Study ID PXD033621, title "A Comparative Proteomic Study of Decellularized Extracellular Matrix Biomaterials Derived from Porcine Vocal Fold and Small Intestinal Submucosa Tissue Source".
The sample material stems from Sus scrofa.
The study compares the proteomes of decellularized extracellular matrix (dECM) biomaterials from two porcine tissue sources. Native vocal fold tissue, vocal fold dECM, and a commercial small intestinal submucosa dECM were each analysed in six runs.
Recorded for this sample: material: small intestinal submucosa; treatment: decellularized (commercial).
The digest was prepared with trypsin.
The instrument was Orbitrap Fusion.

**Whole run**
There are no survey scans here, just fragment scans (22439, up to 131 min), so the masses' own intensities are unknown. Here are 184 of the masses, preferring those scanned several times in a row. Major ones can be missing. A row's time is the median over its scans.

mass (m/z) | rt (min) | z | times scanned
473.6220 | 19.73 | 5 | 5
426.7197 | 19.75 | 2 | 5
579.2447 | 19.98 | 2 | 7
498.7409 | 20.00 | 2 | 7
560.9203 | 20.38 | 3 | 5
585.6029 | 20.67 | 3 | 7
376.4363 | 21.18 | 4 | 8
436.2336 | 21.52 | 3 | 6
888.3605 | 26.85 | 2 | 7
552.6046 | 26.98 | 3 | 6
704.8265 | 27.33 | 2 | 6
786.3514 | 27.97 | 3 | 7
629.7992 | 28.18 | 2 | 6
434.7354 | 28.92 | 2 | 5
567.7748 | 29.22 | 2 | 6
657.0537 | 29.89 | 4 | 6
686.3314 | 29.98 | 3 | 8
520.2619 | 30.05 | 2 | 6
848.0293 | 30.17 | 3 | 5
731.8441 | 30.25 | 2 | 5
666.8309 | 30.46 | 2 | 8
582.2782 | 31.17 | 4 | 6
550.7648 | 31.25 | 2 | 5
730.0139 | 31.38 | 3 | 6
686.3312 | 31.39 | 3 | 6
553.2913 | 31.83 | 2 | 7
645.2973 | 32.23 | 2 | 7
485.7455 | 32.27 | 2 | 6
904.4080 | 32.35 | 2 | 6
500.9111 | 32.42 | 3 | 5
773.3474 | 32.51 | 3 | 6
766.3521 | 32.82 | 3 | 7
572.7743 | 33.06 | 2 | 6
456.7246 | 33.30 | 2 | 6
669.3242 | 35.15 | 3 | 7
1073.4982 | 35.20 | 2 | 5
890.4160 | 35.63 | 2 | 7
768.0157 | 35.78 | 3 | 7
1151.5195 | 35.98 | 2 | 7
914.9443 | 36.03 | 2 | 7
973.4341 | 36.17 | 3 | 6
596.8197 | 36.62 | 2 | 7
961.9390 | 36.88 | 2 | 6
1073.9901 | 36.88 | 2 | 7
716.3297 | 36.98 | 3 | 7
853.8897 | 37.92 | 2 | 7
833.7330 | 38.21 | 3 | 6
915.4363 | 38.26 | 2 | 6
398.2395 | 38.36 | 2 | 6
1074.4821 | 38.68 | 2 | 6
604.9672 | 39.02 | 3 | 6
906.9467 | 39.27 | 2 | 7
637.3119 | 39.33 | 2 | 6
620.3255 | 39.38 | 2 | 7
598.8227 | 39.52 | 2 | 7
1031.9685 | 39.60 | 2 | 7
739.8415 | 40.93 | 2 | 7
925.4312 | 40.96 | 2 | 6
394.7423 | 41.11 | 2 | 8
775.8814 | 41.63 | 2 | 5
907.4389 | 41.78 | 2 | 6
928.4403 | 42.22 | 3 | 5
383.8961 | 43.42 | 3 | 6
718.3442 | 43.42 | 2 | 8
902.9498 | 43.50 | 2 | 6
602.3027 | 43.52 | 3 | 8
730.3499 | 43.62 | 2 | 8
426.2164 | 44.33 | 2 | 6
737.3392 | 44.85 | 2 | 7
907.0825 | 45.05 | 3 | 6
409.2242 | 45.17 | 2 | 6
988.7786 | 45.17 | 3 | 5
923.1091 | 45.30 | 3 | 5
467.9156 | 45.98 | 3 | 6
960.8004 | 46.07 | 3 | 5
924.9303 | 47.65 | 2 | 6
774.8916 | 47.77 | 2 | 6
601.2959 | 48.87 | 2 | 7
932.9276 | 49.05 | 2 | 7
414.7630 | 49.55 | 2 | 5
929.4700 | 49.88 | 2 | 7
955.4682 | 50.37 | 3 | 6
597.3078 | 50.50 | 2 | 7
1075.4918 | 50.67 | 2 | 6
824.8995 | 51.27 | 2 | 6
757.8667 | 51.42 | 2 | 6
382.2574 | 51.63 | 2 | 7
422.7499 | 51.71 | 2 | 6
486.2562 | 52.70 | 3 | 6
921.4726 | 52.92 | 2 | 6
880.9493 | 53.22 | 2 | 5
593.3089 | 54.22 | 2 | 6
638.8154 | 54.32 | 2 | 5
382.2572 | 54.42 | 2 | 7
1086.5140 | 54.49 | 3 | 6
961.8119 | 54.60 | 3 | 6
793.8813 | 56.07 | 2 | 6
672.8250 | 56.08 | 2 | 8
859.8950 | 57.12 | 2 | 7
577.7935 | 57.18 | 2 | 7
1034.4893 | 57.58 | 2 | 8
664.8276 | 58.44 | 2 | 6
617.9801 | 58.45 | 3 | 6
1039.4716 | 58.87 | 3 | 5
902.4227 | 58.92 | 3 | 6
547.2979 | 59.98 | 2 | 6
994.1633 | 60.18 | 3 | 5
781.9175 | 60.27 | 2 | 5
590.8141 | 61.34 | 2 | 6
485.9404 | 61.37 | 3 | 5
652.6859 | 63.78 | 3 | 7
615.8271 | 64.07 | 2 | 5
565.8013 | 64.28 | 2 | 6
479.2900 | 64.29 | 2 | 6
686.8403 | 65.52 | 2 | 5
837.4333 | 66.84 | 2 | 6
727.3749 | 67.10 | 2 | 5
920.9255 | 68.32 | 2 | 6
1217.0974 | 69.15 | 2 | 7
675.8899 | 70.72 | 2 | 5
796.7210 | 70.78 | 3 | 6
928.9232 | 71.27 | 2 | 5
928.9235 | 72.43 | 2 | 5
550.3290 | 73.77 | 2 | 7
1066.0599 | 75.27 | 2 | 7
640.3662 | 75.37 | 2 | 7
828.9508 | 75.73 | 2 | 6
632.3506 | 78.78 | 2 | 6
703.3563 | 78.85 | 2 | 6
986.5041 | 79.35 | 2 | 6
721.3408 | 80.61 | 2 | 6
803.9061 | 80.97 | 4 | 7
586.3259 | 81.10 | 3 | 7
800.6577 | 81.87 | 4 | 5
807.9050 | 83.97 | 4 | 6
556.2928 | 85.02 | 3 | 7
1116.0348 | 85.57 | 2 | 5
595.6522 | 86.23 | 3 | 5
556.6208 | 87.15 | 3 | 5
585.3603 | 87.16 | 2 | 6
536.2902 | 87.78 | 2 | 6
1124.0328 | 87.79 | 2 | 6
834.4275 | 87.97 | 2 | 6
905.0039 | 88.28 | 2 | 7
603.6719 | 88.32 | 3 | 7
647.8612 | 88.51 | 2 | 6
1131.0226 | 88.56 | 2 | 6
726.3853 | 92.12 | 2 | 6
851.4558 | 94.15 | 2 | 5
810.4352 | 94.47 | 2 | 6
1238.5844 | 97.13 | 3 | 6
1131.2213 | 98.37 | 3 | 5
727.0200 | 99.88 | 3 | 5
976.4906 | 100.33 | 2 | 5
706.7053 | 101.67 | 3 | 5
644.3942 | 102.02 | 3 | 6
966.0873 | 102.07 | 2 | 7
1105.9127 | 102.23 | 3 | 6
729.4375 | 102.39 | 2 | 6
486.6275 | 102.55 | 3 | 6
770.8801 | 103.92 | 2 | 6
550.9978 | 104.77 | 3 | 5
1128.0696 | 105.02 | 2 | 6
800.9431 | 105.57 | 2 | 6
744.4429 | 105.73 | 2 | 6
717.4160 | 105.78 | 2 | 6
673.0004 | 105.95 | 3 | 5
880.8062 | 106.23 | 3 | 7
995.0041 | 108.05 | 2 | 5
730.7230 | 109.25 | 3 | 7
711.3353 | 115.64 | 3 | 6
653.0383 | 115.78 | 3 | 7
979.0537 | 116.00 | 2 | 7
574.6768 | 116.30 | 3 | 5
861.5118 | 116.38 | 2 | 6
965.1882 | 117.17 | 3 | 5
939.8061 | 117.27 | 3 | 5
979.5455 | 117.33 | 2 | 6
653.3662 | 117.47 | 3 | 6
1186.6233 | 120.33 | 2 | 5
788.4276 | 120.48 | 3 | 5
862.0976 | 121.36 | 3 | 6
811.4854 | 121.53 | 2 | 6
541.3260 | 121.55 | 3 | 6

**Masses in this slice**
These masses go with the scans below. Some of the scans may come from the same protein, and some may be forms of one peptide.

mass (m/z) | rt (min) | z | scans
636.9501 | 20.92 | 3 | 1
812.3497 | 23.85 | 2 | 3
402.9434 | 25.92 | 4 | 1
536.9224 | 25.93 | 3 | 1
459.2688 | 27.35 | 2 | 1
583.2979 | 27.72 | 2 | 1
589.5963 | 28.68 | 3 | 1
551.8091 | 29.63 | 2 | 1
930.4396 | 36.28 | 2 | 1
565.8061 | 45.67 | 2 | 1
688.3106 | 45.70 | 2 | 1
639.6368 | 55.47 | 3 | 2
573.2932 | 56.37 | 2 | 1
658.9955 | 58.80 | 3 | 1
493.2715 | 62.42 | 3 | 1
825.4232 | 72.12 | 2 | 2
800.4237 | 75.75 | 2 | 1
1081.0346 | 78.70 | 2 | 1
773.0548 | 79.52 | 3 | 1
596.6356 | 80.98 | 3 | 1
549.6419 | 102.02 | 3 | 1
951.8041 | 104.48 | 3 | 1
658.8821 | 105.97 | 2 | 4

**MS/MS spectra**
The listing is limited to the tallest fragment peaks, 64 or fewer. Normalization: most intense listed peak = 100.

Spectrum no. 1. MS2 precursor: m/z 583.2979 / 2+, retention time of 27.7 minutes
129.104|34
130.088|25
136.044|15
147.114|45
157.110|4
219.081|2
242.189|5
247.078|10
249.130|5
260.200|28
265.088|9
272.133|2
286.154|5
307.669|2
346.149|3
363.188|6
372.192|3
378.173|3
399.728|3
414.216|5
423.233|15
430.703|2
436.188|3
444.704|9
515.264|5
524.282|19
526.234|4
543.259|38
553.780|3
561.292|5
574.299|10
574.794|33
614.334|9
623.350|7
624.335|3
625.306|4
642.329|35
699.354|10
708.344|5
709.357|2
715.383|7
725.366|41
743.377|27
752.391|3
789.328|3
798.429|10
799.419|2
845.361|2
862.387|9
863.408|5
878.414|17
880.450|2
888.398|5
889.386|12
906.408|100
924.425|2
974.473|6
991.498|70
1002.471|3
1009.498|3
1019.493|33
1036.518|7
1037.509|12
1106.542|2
ID: REQEVTM(+31.99)LK [90%]
Fragment assignments: y1-H2O+ 129.10, y1-NH3+ 130.09, y1+ 147.11, y2-H2O+ 242.19, TM(+31.99)-H2O internal 247.08, y2+ 260.20, TM(+31.99) internal 265.09, b4++ 272.13, b2+ 286.15, b6-H2O++ 363.19, b6++ 372.19, TM(+31.99)L internal 378.17, b3+ 414.22, y3+ 423.23, b7-H2O++ 444.70, a4+ 515.26, y4+ 524.28, b4-NH3+ 526.23, b4+ 543.26, parent-H2O++ 574.30, parent-NH3++ 574.79, a5+ 614.33, y5+ 623.35, b5-NH3+ 625.31, b5+ 642.33, a6+ 715.38, b6-H2O+ 725.37, b6+ 743.38, y6+ 752.39, a7+ 878.41, y7+ 880.45, b7-H2O+ 888.40, b7-NH3+ 889.39, b7+ 906.41, y8-H2O+ 991.50, b8-NH3+ 1002.47, y8+ 1009.50, b8+ 1019.49

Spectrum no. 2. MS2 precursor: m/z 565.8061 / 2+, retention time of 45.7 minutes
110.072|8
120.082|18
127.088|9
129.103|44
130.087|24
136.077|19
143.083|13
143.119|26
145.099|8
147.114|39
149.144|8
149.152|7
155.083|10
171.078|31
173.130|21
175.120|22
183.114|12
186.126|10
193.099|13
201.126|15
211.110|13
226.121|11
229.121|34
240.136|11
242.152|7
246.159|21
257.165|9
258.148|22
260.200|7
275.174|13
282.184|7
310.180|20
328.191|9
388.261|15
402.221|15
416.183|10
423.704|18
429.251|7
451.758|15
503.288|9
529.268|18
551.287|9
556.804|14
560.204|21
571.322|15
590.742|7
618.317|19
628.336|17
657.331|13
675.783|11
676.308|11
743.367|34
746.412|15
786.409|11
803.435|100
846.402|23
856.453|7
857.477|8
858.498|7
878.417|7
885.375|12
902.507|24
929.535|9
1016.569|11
ID: (+27.99)-VTVGKDDIQK [80%]; alternatively VT(+27.99)VGKDDIQK [5%]
Too few site-determining ions to place the modification firmly.
Fragment assignments, taking the likeliest candidate: y1-H2O+ 129.10, y1-NH3+ 130.09, y1+ 147.11, GK internal 186.13, a2+ 201.13, b2-H2O+ 211.11, b2+ 229.12, IQ internal 242.15, y2-H2O+ 257.17, y2-NH3+ 258.15, y2+ 275.17, b3-H2O+ 310.18, b3+ 328.19, y3+ 388.26, y7++ 402.22, GKDD internal 416.18, y8++ 451.76, y4+ 503.29, parent-H2O++ 556.80, y5+ 618.32, b6+ 628.34, b7+ 743.37, y6+ 746.41, y7-NH3+ 786.41, y7+ 803.44, b8+ 856.45, y8+ 902.51

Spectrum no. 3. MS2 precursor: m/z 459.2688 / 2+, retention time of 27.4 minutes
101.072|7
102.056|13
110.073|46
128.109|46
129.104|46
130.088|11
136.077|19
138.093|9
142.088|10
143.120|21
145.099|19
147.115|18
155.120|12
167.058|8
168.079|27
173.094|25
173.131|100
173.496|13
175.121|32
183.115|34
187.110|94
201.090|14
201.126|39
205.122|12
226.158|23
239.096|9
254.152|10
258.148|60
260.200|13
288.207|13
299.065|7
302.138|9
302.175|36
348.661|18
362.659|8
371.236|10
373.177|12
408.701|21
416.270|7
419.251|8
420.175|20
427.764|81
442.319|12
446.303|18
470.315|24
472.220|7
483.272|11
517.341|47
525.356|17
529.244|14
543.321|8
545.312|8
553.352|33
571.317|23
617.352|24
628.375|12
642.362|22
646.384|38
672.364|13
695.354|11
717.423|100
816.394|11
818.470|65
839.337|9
ID: VTAEAK(+58.01)IK [75%]
Fragment assignments: immonium E 102.06, y1-H2O+ 129.10, y1-NH3+ 130.09, y1+ 147.12, a2+ 173.13, b2-H2O+ 183.12, b2+ 201.13, b3-H2O+ 254.15, y2+ 260.20, TAE internal 302.14, AK(+58.01)I internal 371.24, TAEA internal 373.18, y3+ 446.30, y4+ 517.34, y5-H2O+ 628.38, y5+ 646.38, y6+ 717.42, y7+ 818.47

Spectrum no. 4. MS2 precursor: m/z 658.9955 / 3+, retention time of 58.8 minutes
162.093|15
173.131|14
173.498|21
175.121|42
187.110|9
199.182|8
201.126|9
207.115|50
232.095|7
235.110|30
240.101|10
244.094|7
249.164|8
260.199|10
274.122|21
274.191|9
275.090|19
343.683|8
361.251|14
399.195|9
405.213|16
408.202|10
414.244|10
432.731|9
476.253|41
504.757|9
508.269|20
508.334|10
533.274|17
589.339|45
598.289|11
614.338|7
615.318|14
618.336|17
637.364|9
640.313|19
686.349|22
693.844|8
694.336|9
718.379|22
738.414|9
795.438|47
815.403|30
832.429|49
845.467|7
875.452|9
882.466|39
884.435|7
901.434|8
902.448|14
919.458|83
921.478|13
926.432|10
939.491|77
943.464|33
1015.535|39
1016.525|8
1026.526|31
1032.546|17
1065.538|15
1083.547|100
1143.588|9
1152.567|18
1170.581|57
ID: K(+58.01)ATQQAEQLSNELATER [75%]
Fragment assignments: y1+ 175.12, b6++ 343.68, b7-H2O++ 399.20, y3+ 405.21, b7++ 408.20, y4+ 476.25, y9-NH3++ 508.27, y5+ 589.34, b5-NH3+ 598.29, b5+ 615.32, b6+ 686.35, b12++ 693.84, y6+ 718.38, b7+ 815.40, y7+ 832.43, y8-H2O+ 901.43, y8-NH3+ 902.45, y8+ 919.46, b8-NH3+ 926.43, b8+ 943.46, y9-NH3+ 1015.54, y9+ 1032.55, b10+ 1143.59

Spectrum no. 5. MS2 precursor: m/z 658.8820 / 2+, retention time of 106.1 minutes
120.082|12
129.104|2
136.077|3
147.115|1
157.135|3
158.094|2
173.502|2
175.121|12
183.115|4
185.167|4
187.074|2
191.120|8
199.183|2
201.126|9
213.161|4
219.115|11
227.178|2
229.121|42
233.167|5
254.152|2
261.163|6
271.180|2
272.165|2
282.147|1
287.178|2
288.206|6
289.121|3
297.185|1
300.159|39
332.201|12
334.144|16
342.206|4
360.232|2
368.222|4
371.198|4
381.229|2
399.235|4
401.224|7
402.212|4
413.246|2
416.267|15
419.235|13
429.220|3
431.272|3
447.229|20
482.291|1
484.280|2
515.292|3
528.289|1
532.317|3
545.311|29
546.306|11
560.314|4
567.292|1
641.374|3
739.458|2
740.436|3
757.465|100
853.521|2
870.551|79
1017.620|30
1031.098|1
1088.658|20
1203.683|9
ID: LDAFLVLEQLR [99%]
Fragment assignments: immonium F 120.08, y1-NH3+ 158.09, y1+ 175.12, LV-CO internal 185.17, DA internal 187.07, AF-CO internal 191.12, a2+ 201.13, LV internal 213.16, AF internal 219.12, b2+ 229.12, FL-CO internal 233.17, FL internal 261.16, y2-NH3+ 271.18, a3+ 272.17, b3-H2O+ 282.15, y2+ 288.21, b3+ 300.16, AFL internal 332.20, DAF internal 334.14, VLE internal 342.21, FLV internal 360.23, LEQ internal 371.20, y3-NH3+ 399.24, y3+ 416.27, a4+ 419.24, b4-H2O+ 429.22, AFLV internal 431.27, b4+ 447.23, LEQL internal 484.28, y4-NH3+ 528.29, a5+ 532.32, y4+ 545.31, b5+ 560.31, b6-H2O+ 641.37, y6-H2O+ 739.46, y6-NH3+ 740.44, y6+ 757.47, y7-NH3+ 853.52, y7+ 870.55, y8+ 1017.62, y9+ 1088.66, y10+ 1203.68

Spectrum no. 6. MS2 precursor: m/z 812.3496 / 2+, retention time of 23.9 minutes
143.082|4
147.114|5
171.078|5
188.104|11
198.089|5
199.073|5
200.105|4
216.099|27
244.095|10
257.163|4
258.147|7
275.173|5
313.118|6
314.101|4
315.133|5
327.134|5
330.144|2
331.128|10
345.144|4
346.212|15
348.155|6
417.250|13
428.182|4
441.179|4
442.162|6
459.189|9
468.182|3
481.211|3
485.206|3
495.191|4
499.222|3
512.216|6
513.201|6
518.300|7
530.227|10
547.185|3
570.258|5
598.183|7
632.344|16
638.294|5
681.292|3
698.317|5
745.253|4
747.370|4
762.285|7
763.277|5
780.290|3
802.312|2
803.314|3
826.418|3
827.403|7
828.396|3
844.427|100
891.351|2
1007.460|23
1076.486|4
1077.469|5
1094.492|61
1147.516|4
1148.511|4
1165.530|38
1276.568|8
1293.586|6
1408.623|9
ID: NTDQASM(+31.99)PDNTAAQK [90%]
Fragment assignments: AA internal 143.08, y1+ 147.11, a2+ 188.10, b2-H2O+ 198.09, b2-NH3+ 199.07, QA internal 200.11, b2+ 216.10, DQ internal 244.10, y2-H2O+ 257.16, y2-NH3+ 258.15, y2+ 275.17, b3-H2O+ 313.12, b3-NH3+ 314.10, DQA internal 315.13, PDN internal 327.13, b3+ 331.13, TDQ internal 345.14, y3+ 346.21, y4+ 417.25, PDNT internal 428.18, b4-H2O+ 441.18, b4-NH3+ 442.16, b4+ 459.19, PDNTA internal 499.22, b5-H2O+ 512.22, b5-NH3+ 513.20, y5+ 518.30, b5+ 530.23, PDNTAA internal 570.26, y6+ 632.34, y12-H2O++ 638.29, y7+ 747.37, b7-H2O+ 762.29, b7+ 780.29, y8-H2O+ 826.42, y8-NH3+ 827.40, y8+ 844.43, y9+ 1007.46, y10-H2O+ 1076.49, y10-NH3+ 1077.47, y10+ 1094.49, y11-H2O+ 1147.52, y11-NH3+ 1148.51, y11+ 1165.53, y12-NH3+ 1276.57, y12+ 1293.59, y13+ 1408.62

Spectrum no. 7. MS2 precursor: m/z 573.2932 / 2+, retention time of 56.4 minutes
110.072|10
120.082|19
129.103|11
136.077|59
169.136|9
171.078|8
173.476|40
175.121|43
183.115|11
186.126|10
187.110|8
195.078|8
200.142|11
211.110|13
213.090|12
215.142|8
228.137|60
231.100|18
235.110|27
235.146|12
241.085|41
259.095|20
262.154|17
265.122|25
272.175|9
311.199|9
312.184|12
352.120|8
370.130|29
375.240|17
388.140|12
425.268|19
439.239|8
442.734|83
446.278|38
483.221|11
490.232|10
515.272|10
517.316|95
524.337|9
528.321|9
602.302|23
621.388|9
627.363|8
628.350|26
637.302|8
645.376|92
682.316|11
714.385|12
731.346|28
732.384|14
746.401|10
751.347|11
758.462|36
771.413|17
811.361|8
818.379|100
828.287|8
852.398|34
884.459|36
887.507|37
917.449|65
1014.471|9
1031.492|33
ID: EEELQAALSR [99%]
Fragment assignments: y1+ 175.12, a2+ 231.10, b2-H2O+ 241.09, b2+ 259.10, y2+ 262.15, b3-H2O+ 370.13, y3+ 375.24, b3+ 388.14, y4+ 446.28, y5+ 517.32, y6-H2O+ 627.36, y6-NH3+ 628.35, y6+ 645.38, b6-H2O+ 682.32, y7+ 758.46, y8+ 887.51

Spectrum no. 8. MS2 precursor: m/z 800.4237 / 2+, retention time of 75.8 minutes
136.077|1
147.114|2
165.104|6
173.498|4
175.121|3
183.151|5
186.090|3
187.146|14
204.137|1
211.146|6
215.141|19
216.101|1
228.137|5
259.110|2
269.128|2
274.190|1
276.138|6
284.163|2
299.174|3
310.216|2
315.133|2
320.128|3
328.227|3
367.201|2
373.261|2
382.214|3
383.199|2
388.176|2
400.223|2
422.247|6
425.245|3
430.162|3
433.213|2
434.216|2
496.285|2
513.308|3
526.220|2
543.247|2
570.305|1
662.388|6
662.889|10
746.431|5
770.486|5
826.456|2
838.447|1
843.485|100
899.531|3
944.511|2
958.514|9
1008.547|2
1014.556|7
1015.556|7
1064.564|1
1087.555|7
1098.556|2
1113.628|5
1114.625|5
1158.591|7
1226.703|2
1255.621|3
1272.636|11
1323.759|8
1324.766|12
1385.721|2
ID: TLINAEDPPM(+31.99)IVVR [85%]
Fragment assignments: y1+ 175.12, NA internal 186.09, a2+ 187.15, b2+ 215.14, IN internal 228.14, y2+ 274.19, INA internal 299.17, b3-H2O+ 310.22, NAE internal 315.13, b3+ 328.23, y3+ 373.26, y7++ 422.25, b4-NH3+ 425.25, NAED internal 430.16, b5-NH3+ 496.29, b5+ 513.31, PPM(+31.99)IV internal 570.31, y6+ 746.43, y7-NH3+ 826.46, y7+ 843.49, y8+ 958.51, y9+ 1087.56, y10+ 1158.59, y11-NH3+ 1255.62, y11+ 1272.64, y12+ 1385.72

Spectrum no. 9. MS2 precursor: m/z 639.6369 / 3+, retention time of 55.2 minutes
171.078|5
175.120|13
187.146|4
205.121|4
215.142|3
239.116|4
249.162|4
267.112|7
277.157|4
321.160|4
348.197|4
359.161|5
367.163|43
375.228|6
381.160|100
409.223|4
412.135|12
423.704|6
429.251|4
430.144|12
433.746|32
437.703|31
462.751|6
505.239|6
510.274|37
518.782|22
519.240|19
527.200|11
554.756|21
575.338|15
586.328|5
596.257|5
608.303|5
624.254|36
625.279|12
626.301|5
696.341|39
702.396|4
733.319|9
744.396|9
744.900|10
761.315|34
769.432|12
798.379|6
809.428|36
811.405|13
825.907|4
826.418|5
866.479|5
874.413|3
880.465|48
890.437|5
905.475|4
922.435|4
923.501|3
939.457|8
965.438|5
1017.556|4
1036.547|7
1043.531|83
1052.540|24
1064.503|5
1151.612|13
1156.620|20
ID: HEM(+31.99)PPHIYAIADTAYR [90%]
Fragment assignments: y1+ 175.12, a2+ 239.12, IY-CO internal 249.16, b2+ 267.11, IY internal 277.16, y2-NH3+ 321.16, IYA internal 348.20, ADTA internal 359.16, b6++ 381.16, y3+ 409.22, b3-H2O+ 412.14, b3+ 430.14, b7++ 437.70, y4+ 510.27, b8++ 519.24, b4+ 527.20, b9++ 554.76, a5+ 596.26, b5+ 624.25, y6+ 696.34, a6+ 733.32, y13++ 744.40, y13++ isotope 744.90, b6+ 761.32, y7+ 809.43, y14++ 825.91, y8+ 880.47, y15++ 890.44, y9+ 1043.53, y10+ 1156.62

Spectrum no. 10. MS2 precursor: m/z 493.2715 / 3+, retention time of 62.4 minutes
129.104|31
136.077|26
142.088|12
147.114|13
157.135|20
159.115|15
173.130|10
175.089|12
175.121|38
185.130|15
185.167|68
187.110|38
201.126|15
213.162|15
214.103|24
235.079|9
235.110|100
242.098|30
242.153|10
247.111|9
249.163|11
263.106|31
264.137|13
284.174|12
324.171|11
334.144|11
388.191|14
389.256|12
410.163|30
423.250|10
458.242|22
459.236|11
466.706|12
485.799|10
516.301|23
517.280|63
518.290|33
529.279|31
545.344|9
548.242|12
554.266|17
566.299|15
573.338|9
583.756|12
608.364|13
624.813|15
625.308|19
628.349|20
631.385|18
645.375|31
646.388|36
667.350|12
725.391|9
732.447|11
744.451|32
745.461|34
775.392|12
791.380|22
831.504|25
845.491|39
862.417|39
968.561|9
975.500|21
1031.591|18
ID: DFAISVTVKPSSAR [99%]
Fragment assignments: y1+ 175.12, a2+ 235.11, b2+ 263.11, b3+ 334.14, y8++ 423.25, y10++ 516.30, y5+ 517.28, y12++ 608.36, y6-NH3+ 628.35, y6+ 645.38, y7+ 744.45, y8+ 845.49, y10+ 1031.59

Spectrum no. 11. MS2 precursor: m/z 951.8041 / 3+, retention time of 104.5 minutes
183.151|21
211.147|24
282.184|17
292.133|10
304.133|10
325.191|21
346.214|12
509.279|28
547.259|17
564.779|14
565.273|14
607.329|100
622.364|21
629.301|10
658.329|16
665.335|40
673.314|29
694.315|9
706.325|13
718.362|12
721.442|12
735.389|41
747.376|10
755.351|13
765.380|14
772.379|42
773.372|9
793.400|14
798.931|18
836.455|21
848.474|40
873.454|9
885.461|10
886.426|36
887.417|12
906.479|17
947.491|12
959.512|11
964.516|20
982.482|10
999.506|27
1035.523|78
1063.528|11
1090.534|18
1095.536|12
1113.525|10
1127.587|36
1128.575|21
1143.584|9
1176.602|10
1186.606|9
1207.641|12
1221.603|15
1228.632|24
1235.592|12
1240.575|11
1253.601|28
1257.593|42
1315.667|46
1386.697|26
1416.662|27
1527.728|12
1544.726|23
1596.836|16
ID: NPNAM(+31.99)LVNLEEPLASTYQDVLYQAK [85%]
Fragment assignments: PLA internal 282.18, y3+ 346.21, y4+ 509.28, y5+ 622.36, y11++ 658.33, b6+ 673.31, y6+ 721.44, b7-NH3+ 755.35, b7+ 772.38, y14++ 798.93, y7+ 836.46, b8+ 886.43, y8-NH3+ 947.49, y8+ 964.52, b9-NH3+ 982.48, b9+ 999.51, y9+ 1127.59, y10+ 1228.63, b11-NH3+ 1240.58, b11+ 1257.59, y11+ 1315.67, y12+ 1386.70, y14+ 1596.84

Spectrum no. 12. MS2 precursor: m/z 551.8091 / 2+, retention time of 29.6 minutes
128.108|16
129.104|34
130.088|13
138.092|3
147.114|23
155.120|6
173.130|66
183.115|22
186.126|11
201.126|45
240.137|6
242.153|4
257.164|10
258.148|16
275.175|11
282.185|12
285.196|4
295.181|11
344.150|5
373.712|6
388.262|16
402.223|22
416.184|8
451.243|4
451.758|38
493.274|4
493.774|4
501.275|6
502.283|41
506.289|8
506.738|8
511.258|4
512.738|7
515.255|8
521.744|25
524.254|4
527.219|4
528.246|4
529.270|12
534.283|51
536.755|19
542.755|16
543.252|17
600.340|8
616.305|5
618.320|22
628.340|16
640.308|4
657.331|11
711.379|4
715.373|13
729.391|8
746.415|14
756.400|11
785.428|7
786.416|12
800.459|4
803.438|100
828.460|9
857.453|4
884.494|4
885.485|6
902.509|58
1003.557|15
ID: VTVGKDDIQK [99%]
Fragment assignments: y1-H2O+ 129.10, y1-NH3+ 130.09, y1+ 147.11, a2+ 173.13, b2-H2O+ 183.12, GK internal 186.13, b2+ 201.13, IQ internal 242.15, y2-H2O+ 257.16, y2-NH3+ 258.15, y2+ 275.18, b3-H2O+ 282.19, VGK internal 285.20, DDI internal 344.15, y6++ 373.71, y3+ 388.26, y7++ 402.22, GKDD internal 416.18, y8++ 451.76, y9-H2O++ 493.27, y9-NH3++ 493.77, y9++ 502.28, b6+ 600.34, y5+ 618.32, b7+ 715.37, y6-NH3+ 729.39, y6+ 746.42, y7-H2O+ 785.43, y7-NH3+ 786.42, a8+ 800.46, y7+ 803.44, b8+ 828.46, y8-H2O+ 884.49, y8-NH3+ 885.49, y8+ 902.51, y9+ 1003.56

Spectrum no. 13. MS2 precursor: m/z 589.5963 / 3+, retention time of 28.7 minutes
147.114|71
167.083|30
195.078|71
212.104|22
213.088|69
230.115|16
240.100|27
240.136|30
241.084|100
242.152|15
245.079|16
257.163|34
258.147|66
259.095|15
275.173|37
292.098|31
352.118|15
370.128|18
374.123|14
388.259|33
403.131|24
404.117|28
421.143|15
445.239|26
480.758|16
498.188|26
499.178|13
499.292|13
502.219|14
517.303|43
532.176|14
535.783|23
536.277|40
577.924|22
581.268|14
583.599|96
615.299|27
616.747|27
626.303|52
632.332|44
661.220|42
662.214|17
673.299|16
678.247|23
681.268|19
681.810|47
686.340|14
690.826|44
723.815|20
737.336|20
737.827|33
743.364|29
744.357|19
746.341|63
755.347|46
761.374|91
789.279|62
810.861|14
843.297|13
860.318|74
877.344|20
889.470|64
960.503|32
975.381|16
ID: QEEEM(+31.99)QAKEDELQK [90%]
Fragment assignments: y1+ 147.11, a2+ 230.12, b2-H2O+ 240.10, b2-NH3+ 241.08, LQ internal 242.15, ED internal 245.08, y2-H2O+ 257.16, y2-NH3+ 258.15, EE internal 259.10, y2+ 275.17, M(+31.99)Q internal 292.10, b3-NH3+ 370.13, EDE internal 374.12, y3+ 388.26, EM(+31.99)Q-H2O internal 403.13, EM(+31.99)Q internal 421.14, y7++ 445.24, y8++ 480.76, b4-H2O+ 498.19, y4-H2O+ 499.29, KEDE internal 502.22, y4+ 517.30, y9-H2O++ 535.78, y9-NH3++ 536.28, parent-H2O+++ 583.60, y5-NH3+ 615.30, b10-H2O++ 616.75, y10++ 626.30, y5+ 632.33, b5-H2O+ 661.22, b11-H2O++ 681.27, y11++ 690.83, y6-H2O+ 743.36, y12-H2O++ 746.34, y12++ 755.35, y6+ 761.37, b6-H2O+ 789.28, y13-H2O++ 810.86, b7-H2O+ 860.32, y7+ 889.47, y8+ 960.50

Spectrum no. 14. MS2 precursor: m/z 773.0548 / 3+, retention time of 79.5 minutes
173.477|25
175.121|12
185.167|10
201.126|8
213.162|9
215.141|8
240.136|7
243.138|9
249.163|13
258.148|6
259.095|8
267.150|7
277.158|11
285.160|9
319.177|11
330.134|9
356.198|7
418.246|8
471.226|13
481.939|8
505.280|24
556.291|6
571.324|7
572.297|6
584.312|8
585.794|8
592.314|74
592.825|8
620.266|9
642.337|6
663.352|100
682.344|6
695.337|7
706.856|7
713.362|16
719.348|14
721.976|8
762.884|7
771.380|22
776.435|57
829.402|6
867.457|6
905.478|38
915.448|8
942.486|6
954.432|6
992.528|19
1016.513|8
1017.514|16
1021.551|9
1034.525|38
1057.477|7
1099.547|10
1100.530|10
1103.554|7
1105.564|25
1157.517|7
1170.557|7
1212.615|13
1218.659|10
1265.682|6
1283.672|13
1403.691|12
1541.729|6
ID: (+27.99)-KQADLEKEELAEELASSVSGR [75%]; alternatively K(+27.99)QADLEKEELAEELASSVSGR [15%]
Too few site-determining ions to place the modification firmly.
Fragment assignments, taking the likeliest candidate: y1+ 175.12, LE-CO internal 215.14, EK-H2O internal 240.14, LE internal 243.14, EK internal 258.15, EE internal 259.10, b2-H2O+ 267.15, b2+ 285.16, y3+ 319.18, AEE internal 330.13, b3+ 356.20, y4+ 418.25, b4+ 471.23, y5+ 505.28, b5+ 584.31, y6+ 592.31, b11++ 642.34, y7+ 663.35, b12++ 706.86, b6+ 713.36, b13++ 771.38, y8+ 776.44, y9+ 905.48, y10-H2O+ 1016.51, y10+ 1034.53, b9+ 1099.55, y11+ 1105.56, y12+ 1218.66, b11+ 1283.67

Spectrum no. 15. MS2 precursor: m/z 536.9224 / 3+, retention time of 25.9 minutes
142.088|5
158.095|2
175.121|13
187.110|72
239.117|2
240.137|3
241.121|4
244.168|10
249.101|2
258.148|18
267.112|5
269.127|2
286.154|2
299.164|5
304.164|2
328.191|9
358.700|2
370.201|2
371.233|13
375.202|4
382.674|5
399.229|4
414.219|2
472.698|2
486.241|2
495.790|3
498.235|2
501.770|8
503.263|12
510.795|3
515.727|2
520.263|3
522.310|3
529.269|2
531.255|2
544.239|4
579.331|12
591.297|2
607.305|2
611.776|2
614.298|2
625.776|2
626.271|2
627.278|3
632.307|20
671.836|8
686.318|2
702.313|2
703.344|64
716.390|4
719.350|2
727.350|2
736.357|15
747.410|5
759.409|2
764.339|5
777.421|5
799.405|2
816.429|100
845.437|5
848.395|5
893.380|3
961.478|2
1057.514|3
ID: HEERPDEHGYIAR [99%]
Fragment assignments: y1-NH3+ 158.10, y1+ 175.12, a2+ 239.12, b2-H2O+ 249.10, b2+ 267.11, y6++ 358.70, b6++ 382.67, y7-H2O++ 414.22, b8++ 515.73, y4+ 522.31, parent-NH3+++ 531.26, b9++ 544.24, y5+ 579.33, b10++ 625.78, y11++ 671.84, y6+ 716.39, y12-H2O++ 727.35, y12++ 736.36, b6+ 764.34, y7+ 845.44, b7+ 893.38, y9+ 1057.51

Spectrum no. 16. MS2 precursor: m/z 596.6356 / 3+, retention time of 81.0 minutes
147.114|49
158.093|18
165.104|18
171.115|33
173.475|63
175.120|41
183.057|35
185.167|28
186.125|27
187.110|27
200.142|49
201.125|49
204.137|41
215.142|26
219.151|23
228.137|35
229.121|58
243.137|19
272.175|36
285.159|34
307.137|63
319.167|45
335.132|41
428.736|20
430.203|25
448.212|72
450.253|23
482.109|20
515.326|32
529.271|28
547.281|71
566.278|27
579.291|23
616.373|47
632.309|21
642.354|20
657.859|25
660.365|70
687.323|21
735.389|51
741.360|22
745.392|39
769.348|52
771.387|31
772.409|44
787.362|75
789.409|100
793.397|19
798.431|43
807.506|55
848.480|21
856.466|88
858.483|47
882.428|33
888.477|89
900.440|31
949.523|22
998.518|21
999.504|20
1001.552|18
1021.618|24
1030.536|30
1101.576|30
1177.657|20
ID: EEKGDEVIVELVEN(+0.98)GK [99%]
Fragment assignments: y1+ 147.11, y2-H2O+ 186.13, y2-NH3+ 187.11, y2+ 204.14, y3+ 319.17, y4-H2O+ 430.20, y4+ 448.21, y5-H2O+ 529.27, y5+ 547.28, y6-H2O+ 642.35, y6+ 660.37, b13++ 735.39, b7-H2O+ 769.35, y7-H2O+ 771.39, b7+ 787.36, y7+ 789.41, b8-H2O+ 882.43, y8+ 888.48, b8+ 900.44, b9+ 999.50, y9+ 1001.55

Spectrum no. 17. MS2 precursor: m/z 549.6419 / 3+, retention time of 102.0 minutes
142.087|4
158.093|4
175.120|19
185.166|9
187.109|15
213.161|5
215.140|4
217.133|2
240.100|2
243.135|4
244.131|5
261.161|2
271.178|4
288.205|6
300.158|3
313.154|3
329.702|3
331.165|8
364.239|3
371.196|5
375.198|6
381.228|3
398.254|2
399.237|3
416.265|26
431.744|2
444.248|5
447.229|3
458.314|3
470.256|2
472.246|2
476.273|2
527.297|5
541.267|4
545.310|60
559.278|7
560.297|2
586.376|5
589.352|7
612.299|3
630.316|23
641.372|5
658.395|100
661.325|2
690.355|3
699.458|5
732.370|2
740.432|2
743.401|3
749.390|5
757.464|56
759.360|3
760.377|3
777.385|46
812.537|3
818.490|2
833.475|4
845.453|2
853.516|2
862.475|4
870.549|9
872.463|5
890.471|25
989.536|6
Compared with scan 5, the neutral mass is about 330.15 Da heavier. The peaks in common include scan 5's y1+, y2+, y3+, y4+, y6+ and y7+. Moved by the same mass: that scan's b2+ to 559.28 (b5+ here), b3+ to 630.32 (b6+ here), b4+ to 777.39 (b7+ here), b5+ to 890.47 (b8+ here).
ID: SGK(+58.01)LDAFLVLEQLR [70%]
Fragment assignments: y1-NH3+ 158.09, y1+ 175.12, LV-CO internal 185.17, LV internal 213.16, LE-CO internal 215.14, LE internal 243.14, GK(+58.01) internal 244.13, FL internal 261.16, y2-NH3+ 271.18, y2+ 288.21, LDA internal 300.16, b3-H2O+ 313.15, y5++ 329.70, b3+ 331.17, LEQ internal 371.20, y3-H2O+ 398.25, y3-NH3+ 399.24, y3+ 416.27, b4+ 444.25, LDAF internal 447.23, GK(+58.01)LD internal 472.25, y4-H2O+ 527.30, b5-H2O+ 541.27, y4+ 545.31, b5+ 559.28, b6-H2O+ 612.30, b6+ 630.32, y5-NH3+ 641.37, y5+ 658.40, y6-NH3+ 740.43, a7+ 749.39, y6+ 757.46, b7+ 777.39, y7-NH3+ 853.52, a8+ 862.48, y7+ 870.55, b8-H2O+ 872.46, b8+ 890.47, b9+ 989.54

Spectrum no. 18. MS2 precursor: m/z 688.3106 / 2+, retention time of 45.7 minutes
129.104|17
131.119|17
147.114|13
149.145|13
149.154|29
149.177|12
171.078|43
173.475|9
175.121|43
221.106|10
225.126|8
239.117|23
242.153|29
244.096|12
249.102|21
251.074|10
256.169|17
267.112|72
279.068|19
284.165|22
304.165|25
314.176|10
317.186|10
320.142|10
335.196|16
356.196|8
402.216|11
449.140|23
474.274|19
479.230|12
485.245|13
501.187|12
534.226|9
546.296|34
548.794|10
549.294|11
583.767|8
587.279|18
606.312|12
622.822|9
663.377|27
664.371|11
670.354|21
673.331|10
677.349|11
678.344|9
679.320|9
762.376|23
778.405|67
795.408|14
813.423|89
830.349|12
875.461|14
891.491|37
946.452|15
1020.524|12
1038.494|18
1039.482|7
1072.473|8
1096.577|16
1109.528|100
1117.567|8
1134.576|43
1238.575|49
ID: HEAM(+31.99)ITDLEER [90%]
Fragment assignments: y1+ 175.12, a2+ 239.12, b2-H2O+ 249.10, b2+ 267.11, y2+ 304.17, b3-H2O+ 320.14, b4+ 501.19, y4+ 546.30, parent-H2O++ 679.32, y6+ 762.38, b7+ 830.35, y7+ 875.46, y8+ 1038.49, b9+ 1072.47, y9+ 1109.53, y10+ 1238.58

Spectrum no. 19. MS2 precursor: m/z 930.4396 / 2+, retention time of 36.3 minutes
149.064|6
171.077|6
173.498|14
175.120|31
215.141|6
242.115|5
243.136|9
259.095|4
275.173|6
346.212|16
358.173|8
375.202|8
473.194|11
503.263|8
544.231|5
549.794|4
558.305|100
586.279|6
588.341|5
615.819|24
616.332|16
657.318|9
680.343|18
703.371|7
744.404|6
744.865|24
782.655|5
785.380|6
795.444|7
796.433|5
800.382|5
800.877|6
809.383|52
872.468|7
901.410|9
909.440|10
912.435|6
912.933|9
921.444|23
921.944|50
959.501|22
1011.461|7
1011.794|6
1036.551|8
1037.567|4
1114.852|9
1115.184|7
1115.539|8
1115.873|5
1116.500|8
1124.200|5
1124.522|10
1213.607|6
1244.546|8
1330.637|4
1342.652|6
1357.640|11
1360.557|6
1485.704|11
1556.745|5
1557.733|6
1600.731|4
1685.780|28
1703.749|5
ID: LEEEEDRSQQLQAER [99%]
Fragment assignments: y1+ 175.12, a2+ 215.14, b2+ 243.14, EE internal 259.10, y3-NH3+ 358.17, y3+ 375.20, y4+ 503.26, y9-NH3++ 549.79, y9++ 558.31, y10++ 615.82, y11++ 680.34, y6+ 744.40, y12++ 744.87, y13-H2O++ 800.38, y13-NH3++ 800.88, y13++ 809.38, y7+ 872.47, b7+ 901.41, parent-H2O++ 921.44, parent-NH3++ 921.94, y8+ 959.50, b9+ 1116.50, y10-NH3+ 1213.61, b10+ 1244.55, y11-NH3+ 1342.65, b11+ 1357.64, b12+ 1485.70, b13+ 1556.75, y13-NH3+ 1600.73, b14+ 1685.78

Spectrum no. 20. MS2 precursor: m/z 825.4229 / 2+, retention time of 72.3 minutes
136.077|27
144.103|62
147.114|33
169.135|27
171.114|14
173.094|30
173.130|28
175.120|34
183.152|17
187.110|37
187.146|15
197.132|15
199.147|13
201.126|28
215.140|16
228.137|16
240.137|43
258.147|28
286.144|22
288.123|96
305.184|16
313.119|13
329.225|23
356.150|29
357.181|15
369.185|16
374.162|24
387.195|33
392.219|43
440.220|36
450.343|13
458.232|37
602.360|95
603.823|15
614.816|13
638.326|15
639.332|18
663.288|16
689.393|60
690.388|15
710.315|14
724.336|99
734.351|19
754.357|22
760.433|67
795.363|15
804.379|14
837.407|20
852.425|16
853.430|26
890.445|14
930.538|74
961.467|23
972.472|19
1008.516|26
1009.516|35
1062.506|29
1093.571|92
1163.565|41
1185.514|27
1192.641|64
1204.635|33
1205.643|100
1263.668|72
ID: TADVAVM(+31.99)GLASPLSTGK [90%]
Fragment assignments: y1+ 147.11, VA internal 171.11, b2+ 173.09, LS-CO internal 173.13, y2-NH3+ 187.11, LS internal 201.13, ADV internal 286.14, b3+ 288.12, y3+ 305.18, ADVA internal 357.18, b4-H2O+ 369.19, b4+ 387.20, y4+ 392.22, b5-H2O+ 440.22, b5+ 458.23, y6+ 602.36, y7+ 689.39, y8+ 760.43, b9+ 890.45, y10+ 930.54, b10+ 961.47, y11+ 1093.57, y12+ 1192.64, y13+ 1263.67

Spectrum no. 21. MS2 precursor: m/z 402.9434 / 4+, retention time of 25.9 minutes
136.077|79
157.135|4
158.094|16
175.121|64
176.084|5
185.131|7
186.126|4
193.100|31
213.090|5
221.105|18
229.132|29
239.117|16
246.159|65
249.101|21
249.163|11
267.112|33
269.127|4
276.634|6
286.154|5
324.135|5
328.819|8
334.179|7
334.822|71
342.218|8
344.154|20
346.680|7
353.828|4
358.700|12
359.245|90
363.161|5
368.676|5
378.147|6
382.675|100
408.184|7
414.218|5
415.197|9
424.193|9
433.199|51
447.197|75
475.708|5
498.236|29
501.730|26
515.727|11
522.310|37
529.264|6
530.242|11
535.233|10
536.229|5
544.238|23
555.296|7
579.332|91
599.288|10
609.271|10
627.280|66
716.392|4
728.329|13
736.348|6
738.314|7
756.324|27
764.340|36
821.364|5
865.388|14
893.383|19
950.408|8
The same neutral mass as scan 15, in a different charge state and at about the same time. Recurring here: that scan's b7+, b8++, b9++, y1+, y4+, y5+, y6+ and y6++.
ID: HEERPDEHGYIAR [99%]
Fragment assignments: immonium Y 136.08, IA-CO internal 157.14, y1-NH3+ 158.09, y1+ 175.12, IA internal 185.13, PD internal 213.09, y2-NH3+ 229.13, a2+ 239.12, y2+ 246.16, b2-H2O+ 249.10, b2+ 267.11, b4++ 276.63, ER internal 286.15, EHG internal 324.14, GYI internal 334.18, y3-NH3+ 342.22, b8+++ 344.15, y6++ 358.70, y3+ 359.25, b9+++ 363.16, b3-H2O+ 378.15, b6++ 382.68, y7-H2O++ 414.22, EER internal 415.20, b7++ 447.20, ERPD internal 498.24, b8++ 515.73, y4+ 522.31, y9++ 529.26, b4-NH3+ 535.23, b9++ 544.24, y5+ 579.33, y6+ 716.39, a6+ 736.35, b6+ 764.34, a7+ 865.39, b7+ 893.38

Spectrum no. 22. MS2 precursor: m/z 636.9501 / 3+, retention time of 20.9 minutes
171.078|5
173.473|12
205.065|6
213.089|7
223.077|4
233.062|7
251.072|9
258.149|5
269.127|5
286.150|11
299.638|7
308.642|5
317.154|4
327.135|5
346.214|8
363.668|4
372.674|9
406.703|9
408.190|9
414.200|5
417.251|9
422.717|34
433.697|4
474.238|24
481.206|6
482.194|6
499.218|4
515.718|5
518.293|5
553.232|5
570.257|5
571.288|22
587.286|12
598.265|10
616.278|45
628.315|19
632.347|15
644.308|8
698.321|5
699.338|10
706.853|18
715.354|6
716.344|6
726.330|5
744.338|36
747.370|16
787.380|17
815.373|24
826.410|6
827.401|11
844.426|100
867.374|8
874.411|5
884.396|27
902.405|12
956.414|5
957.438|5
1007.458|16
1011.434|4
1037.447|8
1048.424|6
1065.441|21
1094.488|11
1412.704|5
Relative to scan 6, this peptide measures about 285.14 Da heavier. Recurring here: scan 6's y3+, y4+, y5+, y6+, y7+, y8+, y9+ and y10+. Moved by the same mass: that scan's b3+ to 616.28 (b5+ here), b4+ to 744.34 (b6+ here), b5+ to 815.37 (b7+ here), b7+ to 1065.44 (b9+ here).
ID: ERNTDQASM(+31.99)PDNTAAQK [90%]
Fragment assignments: PD internal 213.09, SM(+31.99)-CO internal 223.08, SM(+31.99)-H2O internal 233.06, SM(+31.99) internal 251.07, y2-NH3+ 258.15, b2-NH3+ 269.13, b2+ 286.15, b5-H2O++ 299.64, b5++ 308.64, PDN internal 327.14, y3+ 346.21, b6-H2O++ 363.67, b6++ 372.67, b7++ 408.19, y8-NH3++ 414.20, y4+ 417.25, y8++ 422.72, PDNTA internal 499.22, y5+ 518.29, PDNTAA internal 570.26, b5-H2O+ 598.27, b5+ 616.28, y6+ 632.35, a6+ 716.34, b6-H2O+ 726.33, b6+ 744.34, y7+ 747.37, a7+ 787.38, b7+ 815.37, y8-H2O+ 826.41, y8-NH3+ 827.40, y8+ 844.43, a8+ 874.41, b8-H2O+ 884.40, b8+ 902.41, y9+ 1007.46, a9+ 1037.45, b9-NH3+ 1048.42, b9+ 1065.44, y10+ 1094.49

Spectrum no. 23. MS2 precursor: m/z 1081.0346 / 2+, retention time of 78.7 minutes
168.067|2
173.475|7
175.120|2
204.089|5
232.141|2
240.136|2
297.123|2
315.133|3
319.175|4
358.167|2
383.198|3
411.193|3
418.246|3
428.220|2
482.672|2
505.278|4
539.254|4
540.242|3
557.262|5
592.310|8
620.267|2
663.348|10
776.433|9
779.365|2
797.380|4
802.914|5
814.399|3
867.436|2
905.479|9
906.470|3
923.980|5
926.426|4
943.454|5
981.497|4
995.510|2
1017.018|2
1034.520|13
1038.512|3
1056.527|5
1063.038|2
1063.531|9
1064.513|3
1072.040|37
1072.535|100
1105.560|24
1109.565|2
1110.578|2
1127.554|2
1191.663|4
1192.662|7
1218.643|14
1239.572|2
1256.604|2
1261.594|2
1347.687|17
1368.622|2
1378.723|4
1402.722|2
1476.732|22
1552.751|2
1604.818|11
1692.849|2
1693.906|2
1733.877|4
ID: QADLEKEELAEELASSVSGR [99%]
Fragment assignments: y1+ 175.12, y2+ 232.14, b3-H2O+ 297.12, b3+ 315.13, y3+ 319.18, DLE internal 358.17, b4-NH3+ 411.19, y4+ 418.25, b4+ 428.22, y5+ 505.28, b5-H2O+ 539.25, b5-NH3+ 540.24, b5+ 557.26, y6+ 592.31, y7+ 663.35, y8+ 776.43, b7-NH3+ 797.38, y15++ 802.91, b7+ 814.40, y16++ 867.44, y9+ 905.48, y17++ 923.98, b8-NH3+ 926.43, b8+ 943.45, y18++ 981.50, y19++ 1017.02, y10+ 1034.52, b9-H2O+ 1038.51, b9+ 1056.53, parent-H2O++ 1072.04, parent-NH3++ 1072.54, y11+ 1105.56, b10-H2O+ 1109.57, b10+ 1127.55, y12+ 1218.64, b11-NH3+ 1239.57, b11+ 1256.60, y13+ 1347.69, b12-NH3+ 1368.62, y14+ 1476.73, b14-NH3+ 1552.75, y15+ 1604.82, y16+ 1733.88

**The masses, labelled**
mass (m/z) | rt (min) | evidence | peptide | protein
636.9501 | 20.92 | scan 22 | ERNTDQASM(+31.99)PDNTAAQK | Myosin-11 (A0A8D1AHE1)
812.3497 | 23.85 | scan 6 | NTDQASM(+31.99)PDNTAAQK | Myosin-11 (A0A8D1AHE1)
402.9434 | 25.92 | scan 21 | HEERPDEHGYIAR | HSPB6
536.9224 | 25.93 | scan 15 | HEERPDEHGYIAR | HSPB6
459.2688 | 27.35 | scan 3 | VTAEAK(+58.01)IK (uncertain) | Myosin-11 (A0A8D1AHE1), if the peptide is right
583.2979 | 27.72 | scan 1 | REQEVTM(+31.99)LK | Myosin-11 (A0A8D1AHE1)
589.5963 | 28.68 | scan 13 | QEEEM(+31.99)QAKEDELQK | Myosin-11 (A0A8D1AHE1)
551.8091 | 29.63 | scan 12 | VTVGKDDIQK | Myosin-11 (A0A8D1AHE1)
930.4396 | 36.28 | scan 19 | LEEEEDRSQQLQAER | Myosin-11 (A0A8D1AHE1)
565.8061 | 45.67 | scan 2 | (+27.99)-VTVGKDDIQK (site uncertain) | Myosin-11 (A0A8D1AHE1)
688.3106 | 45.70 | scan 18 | HEAM(+31.99)ITDLEER | a variant or close relative of Myosin-11 (A0A8D1AHE1)
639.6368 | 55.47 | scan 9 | HEM(+31.99)PPHIYAIADTAYR | Myosin-11 (A0A8D1AHE1)
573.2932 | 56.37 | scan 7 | EEELQAALSR | Myosin-11 (A0A8D1AHE1)
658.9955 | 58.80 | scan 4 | K(+58.01)ATQQAEQLSNELATER (uncertain) | Myosin-11 (A0A8D1AHE1), if the peptide is right
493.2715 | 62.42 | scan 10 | DFAISVTVKPSSAR | Collagen alpha-1(XV) chain (A0A480RME8)
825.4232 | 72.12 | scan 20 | TADVAVM(+31.99)GLASPLSTGK | Collagen alpha-1(XV) chain (A0A480RME8)
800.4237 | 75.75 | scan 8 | TLINAEDPPM(+31.99)IVVR | ZNF774
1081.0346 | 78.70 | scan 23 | QADLEKEELAEELASSVSGR | Myosin-11 (A0A8D1AHE1)
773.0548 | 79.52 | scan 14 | (+27.99)-KQADLEKEELAEELASSVSGR (site uncertain) | Myosin-11 (A0A8D1AHE1)
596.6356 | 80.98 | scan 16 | EEKGDEVIVELVEN(+0.98)GK | Myosin-11 (A0A8D1AHE1)
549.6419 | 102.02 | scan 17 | SGK(+58.01)LDAFLVLEQLR (uncertain) | Myosin-11 (A0A8D1AHE1), if the peptide is right
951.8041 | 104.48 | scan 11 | NPNAM(+31.99)LVNLEEPLASTYQDVLYQAK | ZNF774
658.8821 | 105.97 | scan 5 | LDAFLVLEQLR | Myosin-11 (A0A8D1AHE1)

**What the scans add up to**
- Scans 1, 2, 5, 6, 7, 9, 12, 13, 14, 16, 18, 19, 22 and 23: 13 peptides of Myosin-11 (A0A8D1AHE1) or of its close relatives. Scans 3, 4 and 17 may belong here too.
- Scans 8 and 11: 2 peptides of Ras GTPase-activating-like protein IQGAP1 (ZNF774, A0A8D1QUC7). These scans cover residues 294-318 and 909-922 of its 1709 residues.
- Scans 10 and 20: 2 peptides of Collagen alpha-1(XV) chain (A0A480RME8). These scans cover residues 89-102 and 1322-1338 of its 1366 residues.